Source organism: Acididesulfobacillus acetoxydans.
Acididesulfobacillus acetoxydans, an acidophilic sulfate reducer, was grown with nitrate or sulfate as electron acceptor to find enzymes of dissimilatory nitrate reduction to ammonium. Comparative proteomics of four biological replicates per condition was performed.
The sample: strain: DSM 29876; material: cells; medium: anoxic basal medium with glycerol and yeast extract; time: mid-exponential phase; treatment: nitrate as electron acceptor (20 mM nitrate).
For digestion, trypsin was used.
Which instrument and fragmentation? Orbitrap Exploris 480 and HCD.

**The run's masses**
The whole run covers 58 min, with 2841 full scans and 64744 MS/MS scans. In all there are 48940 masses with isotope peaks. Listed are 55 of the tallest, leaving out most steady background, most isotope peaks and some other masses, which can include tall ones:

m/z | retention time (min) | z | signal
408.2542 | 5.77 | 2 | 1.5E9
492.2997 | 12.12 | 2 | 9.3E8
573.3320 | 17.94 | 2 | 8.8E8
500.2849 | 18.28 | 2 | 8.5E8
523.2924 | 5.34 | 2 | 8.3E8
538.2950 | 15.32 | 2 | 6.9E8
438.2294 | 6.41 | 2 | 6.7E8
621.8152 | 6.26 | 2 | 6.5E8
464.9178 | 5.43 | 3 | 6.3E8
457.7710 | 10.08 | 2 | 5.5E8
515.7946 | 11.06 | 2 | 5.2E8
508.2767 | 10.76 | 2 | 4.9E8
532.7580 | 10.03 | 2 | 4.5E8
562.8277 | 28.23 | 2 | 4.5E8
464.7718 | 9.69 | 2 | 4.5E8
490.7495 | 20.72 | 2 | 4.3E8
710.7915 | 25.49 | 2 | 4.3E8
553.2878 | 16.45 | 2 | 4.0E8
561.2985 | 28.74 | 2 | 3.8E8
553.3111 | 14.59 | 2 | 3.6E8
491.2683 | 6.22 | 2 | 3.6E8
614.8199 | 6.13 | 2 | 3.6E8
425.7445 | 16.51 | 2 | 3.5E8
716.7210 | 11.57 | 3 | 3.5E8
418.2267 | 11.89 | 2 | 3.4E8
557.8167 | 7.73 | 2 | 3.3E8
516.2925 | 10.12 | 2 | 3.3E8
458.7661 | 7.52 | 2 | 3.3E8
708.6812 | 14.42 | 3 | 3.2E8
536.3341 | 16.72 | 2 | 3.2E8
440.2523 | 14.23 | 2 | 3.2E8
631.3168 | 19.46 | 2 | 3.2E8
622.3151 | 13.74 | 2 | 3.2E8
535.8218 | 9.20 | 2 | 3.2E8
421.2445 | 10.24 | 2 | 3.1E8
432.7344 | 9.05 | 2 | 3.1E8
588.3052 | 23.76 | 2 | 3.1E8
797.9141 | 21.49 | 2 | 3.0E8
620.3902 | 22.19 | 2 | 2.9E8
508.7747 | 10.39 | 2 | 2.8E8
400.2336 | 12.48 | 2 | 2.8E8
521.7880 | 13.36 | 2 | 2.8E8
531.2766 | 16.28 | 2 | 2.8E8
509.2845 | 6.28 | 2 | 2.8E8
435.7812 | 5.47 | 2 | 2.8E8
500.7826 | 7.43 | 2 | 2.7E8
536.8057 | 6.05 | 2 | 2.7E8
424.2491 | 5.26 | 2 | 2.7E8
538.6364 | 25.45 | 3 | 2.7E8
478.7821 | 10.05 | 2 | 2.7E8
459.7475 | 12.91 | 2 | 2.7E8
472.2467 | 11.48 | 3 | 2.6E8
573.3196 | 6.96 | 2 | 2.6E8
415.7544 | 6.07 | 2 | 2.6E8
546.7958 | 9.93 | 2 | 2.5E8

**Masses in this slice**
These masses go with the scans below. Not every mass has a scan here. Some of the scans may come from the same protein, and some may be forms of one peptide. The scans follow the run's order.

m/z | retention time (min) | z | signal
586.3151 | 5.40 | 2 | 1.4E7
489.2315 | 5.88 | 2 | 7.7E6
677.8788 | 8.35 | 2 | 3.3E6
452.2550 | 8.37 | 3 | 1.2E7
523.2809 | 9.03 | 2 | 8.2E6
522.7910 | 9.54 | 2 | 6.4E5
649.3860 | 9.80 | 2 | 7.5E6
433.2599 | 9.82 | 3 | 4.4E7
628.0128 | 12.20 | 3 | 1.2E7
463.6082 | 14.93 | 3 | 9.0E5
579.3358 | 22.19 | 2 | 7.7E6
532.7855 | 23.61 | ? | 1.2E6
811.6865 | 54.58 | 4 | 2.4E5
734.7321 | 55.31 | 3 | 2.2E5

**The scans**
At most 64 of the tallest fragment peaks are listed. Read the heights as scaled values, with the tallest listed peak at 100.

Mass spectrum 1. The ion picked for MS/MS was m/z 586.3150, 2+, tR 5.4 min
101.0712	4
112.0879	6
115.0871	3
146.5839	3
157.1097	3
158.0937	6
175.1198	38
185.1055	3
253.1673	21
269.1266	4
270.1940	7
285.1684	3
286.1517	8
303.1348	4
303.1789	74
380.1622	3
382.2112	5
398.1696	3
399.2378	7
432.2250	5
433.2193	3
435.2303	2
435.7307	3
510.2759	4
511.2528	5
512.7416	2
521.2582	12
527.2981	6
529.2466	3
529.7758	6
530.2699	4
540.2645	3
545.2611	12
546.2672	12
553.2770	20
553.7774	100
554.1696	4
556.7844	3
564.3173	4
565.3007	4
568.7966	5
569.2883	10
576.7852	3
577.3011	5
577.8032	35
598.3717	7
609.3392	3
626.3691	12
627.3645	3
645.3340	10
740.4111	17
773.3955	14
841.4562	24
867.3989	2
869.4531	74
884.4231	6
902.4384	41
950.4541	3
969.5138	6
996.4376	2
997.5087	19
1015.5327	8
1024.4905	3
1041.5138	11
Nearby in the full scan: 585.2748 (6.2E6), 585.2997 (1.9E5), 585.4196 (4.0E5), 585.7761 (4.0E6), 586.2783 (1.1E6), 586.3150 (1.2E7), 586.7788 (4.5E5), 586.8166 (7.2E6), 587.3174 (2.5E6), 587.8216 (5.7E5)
Marked peaks:
- y1, 175.1198
- y2, 303.1789
- y3, 432.2250
- y4, 546.2672
- y5, 645.3340
- y6, 773.3955
- y7, 902.4384
- y8++, 529.7758
- b2, 270.1940
- b3, 399.2378
- b4, 527.2981
- b5, 626.3691
- b6, 740.4111
- b7, 869.4531
- b7++, 435.2303
- b8, 997.5087
- y1-H2O, 157.1097
- y1-NH3, 158.0937
- y2-H2O, 285.1684
- y2-NH3, 286.1517
- y4-NH3, 529.2466
- y7-H2O, 884.4231
- y8-NH3, 1041.5138
- y8-NH3++, 521.2582
- b2-NH3, 253.1673
- b3-NH3, 382.2112
- b4-NH3, 510.2759
- b5-NH3, 609.3392
- a5, 598.3717
- a7, 841.4562
- a8, 969.5138
- precursor-NH3++, 577.8032
- Imm-Q, 101.0712
- Imm-R-NH3, 112.0879
Proposed peptide: LREQVNEQR
Assignment confidence: 99%

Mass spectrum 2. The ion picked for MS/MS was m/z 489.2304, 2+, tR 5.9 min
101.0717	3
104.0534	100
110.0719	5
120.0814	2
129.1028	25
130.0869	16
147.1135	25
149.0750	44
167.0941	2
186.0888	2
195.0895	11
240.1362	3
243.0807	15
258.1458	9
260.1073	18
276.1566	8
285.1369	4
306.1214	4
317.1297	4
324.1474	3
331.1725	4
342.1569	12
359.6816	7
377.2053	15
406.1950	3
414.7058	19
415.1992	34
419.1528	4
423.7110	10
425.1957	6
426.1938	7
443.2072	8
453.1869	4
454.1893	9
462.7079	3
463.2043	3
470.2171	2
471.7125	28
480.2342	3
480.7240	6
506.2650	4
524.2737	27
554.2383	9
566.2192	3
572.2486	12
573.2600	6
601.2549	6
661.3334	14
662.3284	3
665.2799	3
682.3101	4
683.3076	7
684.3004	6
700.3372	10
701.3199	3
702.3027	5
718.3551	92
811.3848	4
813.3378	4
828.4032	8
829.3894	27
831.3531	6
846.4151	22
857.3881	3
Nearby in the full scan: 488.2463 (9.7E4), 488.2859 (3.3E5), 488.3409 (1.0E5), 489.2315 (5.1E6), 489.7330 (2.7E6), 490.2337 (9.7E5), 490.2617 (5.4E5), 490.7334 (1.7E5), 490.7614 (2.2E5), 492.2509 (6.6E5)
Marked peaks:
- y1, 147.1135
- y2, 276.1566
- y3, 377.2053
- y4, 524.2737
- y5, 661.3334
- y5++, 331.1725
- y6, 718.3551
- y6++, 359.6816
- y7, 846.4151
- y7++, 423.7110
- b2, 260.1073
- b3, 317.1297
- b4, 454.1893
- b5, 601.2549
- b6, 702.3027
- b7, 831.3531
- y1-H2O, 129.1028
- y1-NH3, 130.0869
- y2-H2O, 258.1458
- y4-H2O, 506.2650
- y7-H2O, 828.4032
- y7-NH3, 829.3894
- y7-H2O++, 414.7058
- y7-NH3++, 415.1992
- b2-NH3, 243.0807
- b6-H2O, 684.3004
- b7-H2O, 813.3378
- a4, 426.1938
- a5, 573.2600
- internal GH-CO, 167.0941
- internal QG, 186.0888
- internal GH, 195.0895
- internal HF, 285.1369
- internal GHF, 342.1569
- internal GHFT, 443.2072
- internal QGHF, 470.2171
- Imm-Q, 101.0717
- Imm-M, 104.0534
- Imm-H, 110.0719
- Imm-F, 120.0814
Proposed peptide: MQGHFTEK
Assignment confidence: 99%

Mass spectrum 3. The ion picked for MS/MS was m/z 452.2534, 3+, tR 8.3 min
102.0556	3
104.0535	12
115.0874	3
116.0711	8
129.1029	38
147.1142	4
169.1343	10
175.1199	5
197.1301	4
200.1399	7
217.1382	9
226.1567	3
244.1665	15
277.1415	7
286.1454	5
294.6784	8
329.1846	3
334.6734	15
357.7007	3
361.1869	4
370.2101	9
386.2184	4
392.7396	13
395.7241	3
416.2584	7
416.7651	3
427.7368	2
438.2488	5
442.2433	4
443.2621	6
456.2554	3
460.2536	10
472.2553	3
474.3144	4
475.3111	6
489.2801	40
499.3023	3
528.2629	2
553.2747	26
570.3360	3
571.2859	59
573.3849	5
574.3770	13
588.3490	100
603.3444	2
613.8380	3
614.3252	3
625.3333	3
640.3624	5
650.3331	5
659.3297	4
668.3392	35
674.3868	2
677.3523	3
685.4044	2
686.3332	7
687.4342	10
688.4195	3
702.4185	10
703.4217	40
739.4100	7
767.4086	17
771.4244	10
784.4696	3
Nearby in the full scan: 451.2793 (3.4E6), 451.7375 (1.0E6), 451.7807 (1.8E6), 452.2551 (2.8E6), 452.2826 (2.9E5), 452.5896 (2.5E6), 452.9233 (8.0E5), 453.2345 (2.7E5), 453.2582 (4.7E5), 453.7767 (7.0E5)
Marked peaks:
- y1, 147.1142
- y4, 489.2801
- y5, 588.3490
- y5++, 294.6784
- y7, 784.4696
- y7++, 392.7396
- b4, 456.2554
- b5, 571.2859
- b5++, 286.1454
- b6, 668.3392
- b6++, 334.6734
- b7, 767.4086
- y1-H2O, 129.1029
- y4-NH3, 472.2553
- y5-H2O, 570.3360
- b4-H2O, 438.2488
- b5-H2O, 553.2747
- b5-H2O++, 277.1415
- b6-H2O, 650.3331
- a1, 102.0556
- a7, 739.4100
- internal PV-CO, 169.1343
- internal PV, 197.1301
- internal GRLD, 442.2433
Proposed peptide: EGRLDPVVGREK
Assignment confidence: 99%

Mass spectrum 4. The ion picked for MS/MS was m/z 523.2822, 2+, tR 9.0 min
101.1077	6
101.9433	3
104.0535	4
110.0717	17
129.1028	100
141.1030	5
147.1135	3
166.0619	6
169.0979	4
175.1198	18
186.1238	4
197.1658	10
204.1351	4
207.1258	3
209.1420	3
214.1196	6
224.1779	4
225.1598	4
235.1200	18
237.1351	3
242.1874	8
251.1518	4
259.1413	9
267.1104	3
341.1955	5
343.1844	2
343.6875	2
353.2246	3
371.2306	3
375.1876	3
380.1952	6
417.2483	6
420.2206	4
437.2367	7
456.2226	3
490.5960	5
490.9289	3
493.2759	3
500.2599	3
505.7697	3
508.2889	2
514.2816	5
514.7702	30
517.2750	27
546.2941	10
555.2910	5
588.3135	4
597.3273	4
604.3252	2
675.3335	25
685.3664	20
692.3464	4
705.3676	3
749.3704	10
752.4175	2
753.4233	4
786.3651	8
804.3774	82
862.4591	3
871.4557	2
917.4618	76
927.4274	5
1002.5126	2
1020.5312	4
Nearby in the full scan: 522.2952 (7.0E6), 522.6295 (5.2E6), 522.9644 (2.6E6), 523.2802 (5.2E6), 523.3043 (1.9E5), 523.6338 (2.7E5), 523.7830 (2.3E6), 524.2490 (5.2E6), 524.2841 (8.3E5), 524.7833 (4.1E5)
Marked peaks:
- y1, 175.1198
- y3, 417.2483
- y4, 546.2941
- y5, 675.3335
- y6, 804.3774
- y7, 917.4618
- b2, 242.1874
- b3, 371.2306
- y6-H2O, 786.3651
- b2-H2O, 224.1779
- b2-NH3, 225.1598
- a1, 101.1077
- precursor-H2O++, 514.2816
- precursor-NH3++, 514.7702
Proposed peptide: KLEEEIER
Assignment confidence: 99%
Looks chimeric with: MKLHELKPAPGSTR (3+), giving y4 420.2206, y5 517.2750, y6 588.3135, y7 685.3664, b6 752.4175

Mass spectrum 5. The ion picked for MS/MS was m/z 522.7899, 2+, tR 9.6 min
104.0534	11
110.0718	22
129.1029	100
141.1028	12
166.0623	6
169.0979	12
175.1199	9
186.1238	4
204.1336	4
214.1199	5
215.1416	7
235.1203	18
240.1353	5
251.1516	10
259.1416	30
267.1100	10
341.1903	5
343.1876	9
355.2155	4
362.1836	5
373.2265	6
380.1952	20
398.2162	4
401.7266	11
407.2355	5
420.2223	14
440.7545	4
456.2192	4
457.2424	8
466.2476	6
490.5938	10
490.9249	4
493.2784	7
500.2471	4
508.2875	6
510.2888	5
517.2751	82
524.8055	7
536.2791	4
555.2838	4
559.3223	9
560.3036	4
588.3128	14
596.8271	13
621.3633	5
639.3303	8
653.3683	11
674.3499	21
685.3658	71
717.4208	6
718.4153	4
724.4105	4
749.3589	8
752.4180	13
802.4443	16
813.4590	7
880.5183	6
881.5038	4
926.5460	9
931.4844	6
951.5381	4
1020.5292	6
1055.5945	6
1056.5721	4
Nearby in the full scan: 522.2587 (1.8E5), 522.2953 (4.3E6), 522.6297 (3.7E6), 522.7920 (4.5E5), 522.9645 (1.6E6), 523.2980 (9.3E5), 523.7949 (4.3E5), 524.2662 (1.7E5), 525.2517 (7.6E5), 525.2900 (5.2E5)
Marked peaks:
- y1, 175.1199
- y5, 559.3223
- y6, 674.3499
- y7, 802.4443
- y7++, 401.7266
- y8, 931.4844
- y8++, 466.2476
- y8-H2O++, 457.2424
- b4-NH3++, 235.1203
- a2, 215.1416
Proposed peptide: IEKDAALER
Assignment confidence: 85%

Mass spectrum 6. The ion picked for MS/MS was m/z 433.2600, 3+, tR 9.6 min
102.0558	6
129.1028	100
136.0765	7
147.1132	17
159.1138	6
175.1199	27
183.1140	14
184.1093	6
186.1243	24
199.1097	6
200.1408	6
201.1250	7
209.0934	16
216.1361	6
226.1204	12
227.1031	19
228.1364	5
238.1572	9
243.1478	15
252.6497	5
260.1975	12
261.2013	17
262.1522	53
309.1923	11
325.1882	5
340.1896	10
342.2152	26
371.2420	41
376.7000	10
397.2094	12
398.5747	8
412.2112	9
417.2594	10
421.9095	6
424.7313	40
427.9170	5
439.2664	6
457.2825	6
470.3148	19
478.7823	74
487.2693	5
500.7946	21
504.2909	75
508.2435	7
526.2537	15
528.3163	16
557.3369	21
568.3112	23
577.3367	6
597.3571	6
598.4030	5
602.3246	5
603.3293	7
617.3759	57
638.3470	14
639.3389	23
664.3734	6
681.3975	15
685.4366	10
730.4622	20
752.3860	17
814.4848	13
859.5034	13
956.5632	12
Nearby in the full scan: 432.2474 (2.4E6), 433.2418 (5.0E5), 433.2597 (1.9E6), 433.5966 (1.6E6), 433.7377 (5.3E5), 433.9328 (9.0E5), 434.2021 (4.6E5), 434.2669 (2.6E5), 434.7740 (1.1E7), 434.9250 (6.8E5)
Marked peaks:
- y1, 175.1199
- y3, 417.2594
- y4, 504.2909
- y4++, 252.6497
- y5, 617.3759
- y5++, 309.1923
- y6, 730.4622
- y7, 859.5034
- y8, 956.5632
- y8++, 478.7823
- y9++, 528.3163
- b2, 243.1478
- b3, 342.2152
- b4, 439.2664
- b5, 568.3112
- b6, 681.3975
- y4-NH3, 487.2693
- b2-NH3, 226.1204
- b3-NH3, 325.1882
- b6-NH3, 664.3734
- internal PEI, 340.1896
- Imm-E, 102.0558
Proposed peptide: NKVPEILSNKR
Assignment confidence: 99%
Looks chimeric with: GKISVESKVPVR (3+), giving b2 186.1243, y3 371.2420, y4 470.3148, y5 598.4030, y6 685.4366, y7 814.4848

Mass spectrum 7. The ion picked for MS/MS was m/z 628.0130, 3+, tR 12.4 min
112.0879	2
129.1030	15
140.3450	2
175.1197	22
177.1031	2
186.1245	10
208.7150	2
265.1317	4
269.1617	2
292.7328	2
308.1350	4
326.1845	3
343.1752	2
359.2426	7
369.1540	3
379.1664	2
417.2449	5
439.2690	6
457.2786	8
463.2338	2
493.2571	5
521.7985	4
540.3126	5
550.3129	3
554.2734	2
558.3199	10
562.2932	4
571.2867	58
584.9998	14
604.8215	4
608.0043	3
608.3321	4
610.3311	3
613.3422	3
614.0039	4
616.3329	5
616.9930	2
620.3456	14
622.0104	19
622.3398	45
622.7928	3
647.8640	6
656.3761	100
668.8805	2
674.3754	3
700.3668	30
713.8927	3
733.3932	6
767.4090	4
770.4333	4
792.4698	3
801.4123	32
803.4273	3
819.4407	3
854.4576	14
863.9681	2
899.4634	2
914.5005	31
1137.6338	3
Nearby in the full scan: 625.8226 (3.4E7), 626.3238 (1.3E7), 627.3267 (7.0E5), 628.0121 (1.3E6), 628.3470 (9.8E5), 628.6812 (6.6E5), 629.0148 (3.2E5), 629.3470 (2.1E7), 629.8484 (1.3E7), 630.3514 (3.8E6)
Against scan 3, this peptide measures about 527.28 Da heavier. Shared peaks include scan 3's b5 and b7. Moved by the same mass, divided by the ion's charge: scan 3's y5++ to 558.3199 (y9++ here), y7++ to 656.3761 (y11++ here).
Marked peaks:
- y1, 175.1197
- y3, 417.2449
- y5, 674.3754
- y6, 803.4273
- y9++, 558.3199
- y11++, 656.3761
- y12++, 713.8927
- y13++, 770.4333
- y15+++, 584.9998
- b3, 343.1752
- b5, 571.2867
- b7, 767.4090
- b10++, 540.3126
- b11++, 604.8215
- b12++, 668.8805
- b13++, 733.3932
- b15++, 854.4576
- y4-NH3++, 265.1317
- y11-NH3++, 647.8640
- precursor-H2O+++, 622.0104
- precursor-NH3+++, 622.3398
- Imm-R-NH3, 112.0879
Proposed peptide: EGRLDPVVGREKEIER
Assignment confidence: 99%

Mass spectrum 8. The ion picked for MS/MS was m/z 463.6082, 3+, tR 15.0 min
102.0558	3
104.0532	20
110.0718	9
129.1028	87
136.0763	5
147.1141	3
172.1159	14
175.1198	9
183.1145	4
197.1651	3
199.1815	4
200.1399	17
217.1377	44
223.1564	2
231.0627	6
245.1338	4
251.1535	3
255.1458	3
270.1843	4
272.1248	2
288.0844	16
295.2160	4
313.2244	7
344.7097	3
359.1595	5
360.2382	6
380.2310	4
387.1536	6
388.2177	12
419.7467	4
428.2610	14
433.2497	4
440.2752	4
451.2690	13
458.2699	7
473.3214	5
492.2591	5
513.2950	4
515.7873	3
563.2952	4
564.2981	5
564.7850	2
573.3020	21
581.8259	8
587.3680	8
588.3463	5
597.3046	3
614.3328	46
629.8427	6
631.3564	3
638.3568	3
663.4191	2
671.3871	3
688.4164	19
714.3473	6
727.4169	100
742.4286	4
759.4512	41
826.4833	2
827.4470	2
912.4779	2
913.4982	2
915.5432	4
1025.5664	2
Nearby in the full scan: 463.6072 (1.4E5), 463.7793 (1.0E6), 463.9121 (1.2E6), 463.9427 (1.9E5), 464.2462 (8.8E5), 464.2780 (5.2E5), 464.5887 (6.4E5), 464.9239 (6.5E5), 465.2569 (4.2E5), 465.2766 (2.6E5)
Marked peaks:
- y1, 175.1198
- y3, 440.2752
- y7, 912.4779
- y8, 1025.5664
- y8++, 513.2950
- y9++, 581.8259
- y9+++, 388.2177
- y10++, 638.3568
- y9-NH3++, 573.3020
- y10-NH3++, 629.8427
- b5-H2O, 588.3463
- a2, 199.1815
- Imm-E, 102.0558
- Imm-H, 110.0718
Proposed peptide: LLHLEETLHKR
Assignment confidence: 90%
Looks chimeric with: AKLYYLR (2+), giving b2 200.1399, b3 313.2244, y3 451.2690, y4 614.3328, y5 727.4169

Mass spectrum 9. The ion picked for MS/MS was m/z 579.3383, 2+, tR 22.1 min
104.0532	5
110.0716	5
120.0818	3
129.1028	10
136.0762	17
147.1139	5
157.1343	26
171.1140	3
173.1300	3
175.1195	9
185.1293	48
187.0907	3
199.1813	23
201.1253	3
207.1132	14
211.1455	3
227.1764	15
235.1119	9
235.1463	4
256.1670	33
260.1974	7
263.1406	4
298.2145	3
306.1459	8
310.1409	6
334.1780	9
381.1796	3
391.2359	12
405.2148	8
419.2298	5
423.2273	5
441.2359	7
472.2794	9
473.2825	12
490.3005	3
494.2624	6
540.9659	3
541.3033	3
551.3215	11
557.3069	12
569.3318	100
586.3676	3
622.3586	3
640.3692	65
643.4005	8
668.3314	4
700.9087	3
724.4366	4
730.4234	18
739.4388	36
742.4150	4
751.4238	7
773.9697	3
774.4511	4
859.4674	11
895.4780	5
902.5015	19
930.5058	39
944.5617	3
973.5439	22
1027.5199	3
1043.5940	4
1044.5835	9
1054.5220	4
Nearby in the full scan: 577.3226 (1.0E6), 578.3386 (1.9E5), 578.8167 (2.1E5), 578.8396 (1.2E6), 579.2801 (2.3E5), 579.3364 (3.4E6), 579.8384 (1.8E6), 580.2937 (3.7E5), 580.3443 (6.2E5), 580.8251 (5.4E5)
Marked peaks:
- y1, 147.1139
- y2, 260.1974
- y4, 472.2794
- y5, 569.3318
- y6, 640.3692
- y7, 739.4388
- y8, 902.5015
- y9, 973.5439
- y10, 1044.5835
- b2, 185.1293
- b3, 256.1670
- b4, 419.2298
- y1-H2O, 129.1028
- y5-H2O, 551.3215
- y6-H2O, 622.3586
- a2, 157.1343
- a4, 391.2359
- internal VA, 171.1140
- internal YV-CO, 235.1463
- internal YV, 263.1406
- internal AAY, 306.1459
- internal PPD, 310.1409
- internal AYV, 334.1780
- internal APPD, 381.1796
- internal AAYV, 405.2148
- internal PPDL, 423.2273
- Imm-Y, 136.0762
Proposed peptide: LAAYVAPPDLK
Assignment confidence: 99%
Looks chimeric with: ILAESGIGAGLR (2+), giving y1 175.1195, b2 227.1764, b3 298.2145, y5 473.2825, y6 586.3676, y8 730.4234, y9 859.4674, y10 930.5058, y11 1043.5940

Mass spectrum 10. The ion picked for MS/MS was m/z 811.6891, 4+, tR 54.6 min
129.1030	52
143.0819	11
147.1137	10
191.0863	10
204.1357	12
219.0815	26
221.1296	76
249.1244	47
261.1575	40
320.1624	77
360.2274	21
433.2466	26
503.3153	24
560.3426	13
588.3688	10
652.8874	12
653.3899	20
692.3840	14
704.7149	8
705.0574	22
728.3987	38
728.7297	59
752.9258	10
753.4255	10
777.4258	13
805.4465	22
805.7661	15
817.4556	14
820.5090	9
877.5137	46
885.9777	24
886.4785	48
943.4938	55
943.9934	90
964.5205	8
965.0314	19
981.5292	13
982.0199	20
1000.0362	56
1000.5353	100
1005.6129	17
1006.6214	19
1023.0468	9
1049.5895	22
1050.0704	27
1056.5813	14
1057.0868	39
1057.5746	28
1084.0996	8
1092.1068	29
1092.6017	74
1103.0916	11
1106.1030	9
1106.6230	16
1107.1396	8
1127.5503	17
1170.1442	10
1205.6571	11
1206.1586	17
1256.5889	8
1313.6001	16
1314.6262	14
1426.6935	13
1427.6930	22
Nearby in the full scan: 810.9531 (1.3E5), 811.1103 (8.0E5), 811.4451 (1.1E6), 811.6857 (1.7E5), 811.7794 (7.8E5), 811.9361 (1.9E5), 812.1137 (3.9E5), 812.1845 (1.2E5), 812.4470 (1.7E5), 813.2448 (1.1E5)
Marked peaks:
- y12++, 692.3840
- y14++, 777.4258
- y17++, 964.5205
- y18++, 1000.0362
- y20++, 1106.1030
- y21++, 1170.1442
- y22++, 1205.6571
- b2, 219.0815
- b11-H2O, 1127.5503
- a2, 191.0863
- y18++ isotope, 1000.5353
- y22++ isotope, 1206.1586
Proposed peptide: SMVTADDIAQIVASWTGIPVKKLAQEEGER isolated at M+1
Assignment confidence: 80%

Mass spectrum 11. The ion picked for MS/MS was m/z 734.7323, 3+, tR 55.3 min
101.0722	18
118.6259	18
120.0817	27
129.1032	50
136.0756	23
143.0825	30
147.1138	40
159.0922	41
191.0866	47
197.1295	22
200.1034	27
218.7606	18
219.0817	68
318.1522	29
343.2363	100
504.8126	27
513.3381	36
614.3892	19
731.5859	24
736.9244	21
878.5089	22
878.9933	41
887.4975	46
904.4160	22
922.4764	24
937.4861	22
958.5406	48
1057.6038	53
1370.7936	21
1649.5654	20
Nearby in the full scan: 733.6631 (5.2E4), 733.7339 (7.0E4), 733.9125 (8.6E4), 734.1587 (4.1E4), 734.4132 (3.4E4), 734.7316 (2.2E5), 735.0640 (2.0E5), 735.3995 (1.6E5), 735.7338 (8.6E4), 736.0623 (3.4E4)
Marked peaks:
- y1, 147.1138
- y3, 343.2363
- y5, 513.3381
- y6, 614.3892
- y8, 887.4975
- y9, 958.5406
- y10, 1057.6038
- b2, 219.0817
- b3, 318.1522
- b9, 904.4160
- y1-H2O, 129.1032
- a2, 191.0866
- internal PV, 197.1295
- internal AQ, 200.1034
- Imm-Q, 101.0722
- Imm-W, 159.0922
Proposed peptide: SMVTADDIAQIVASWTGIPVK
Assignment confidence: 90%

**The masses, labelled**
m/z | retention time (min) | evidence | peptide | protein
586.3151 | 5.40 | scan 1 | LREQVNEQR | ATP-dependent Clp protease ATP-binding subunit signature (A0A8S0VVS2)
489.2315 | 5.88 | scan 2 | MQGHFTEK | ATP-dependent Clp protease ATP-binding subunit signature (A0A8S0VVS2)
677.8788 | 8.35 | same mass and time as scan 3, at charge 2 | EGRLDPVVGREK | ATP-dependent Clp protease ATP-binding subunit signature (A0A8S0VVS2)
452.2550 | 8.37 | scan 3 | EGRLDPVVGREK | ATP-dependent Clp protease ATP-binding subunit signature (A0A8S0VVS2)
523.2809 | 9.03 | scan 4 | KLEEEIER | ATP-dependent Clp protease ATP-binding subunit signature (A0A8S0VVS2)
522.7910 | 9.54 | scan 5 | IEKDAALER | ATP-dependent Clp protease ATP-binding subunit signature (A0A8S0VVS2)
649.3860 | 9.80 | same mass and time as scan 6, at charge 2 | NKVPEILSNKR | ATP-dependent Clp protease ATP-binding subunit signature (A0A8S0VVS2)
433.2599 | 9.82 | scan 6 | NKVPEILSNKR | ATP-dependent Clp protease ATP-binding subunit signature (A0A8S0VVS2)
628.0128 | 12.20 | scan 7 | EGRLDPVVGREKEIER | ATP-dependent Clp protease ATP-binding subunit signature (A0A8S0VVS2)
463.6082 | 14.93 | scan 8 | LLHLEETLHKR | ATP-dependent Clp protease ATP-binding subunit signature (A0A8S0VVS2)
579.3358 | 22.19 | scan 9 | LAAYVAPPDLK | ATP-dependent Clp protease ATP-binding subunit signature (A0A8S0VVS2)
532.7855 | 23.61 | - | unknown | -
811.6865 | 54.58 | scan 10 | SMVTADDIAQIVASWTGIPVKKLAQEEGER isolated at M+1 (uncertain) | ATP-dependent Clp protease ATP-binding subunit signature (A0A8S0VVS2), if the peptide is right
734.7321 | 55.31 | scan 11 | SMVTADDIAQIVASWTGIPVK | ATP-dependent Clp protease ATP-binding subunit signature (A0A8S0VVS2)

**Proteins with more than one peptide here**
- Scans 1, 2, 3, 4, 5, 6, 7, 8, 9 and 11: 10 peptides of ATP-dependent Clp protease ATP-binding subunit signature (DEACI_0692, A0A8S0VVS2). These scans cover residues 1-8, 185-200, 237-247, 333-341, 413-431, 458-466, 478-498 and 508-518 of its 815 residues. Scan 10 may belong here too.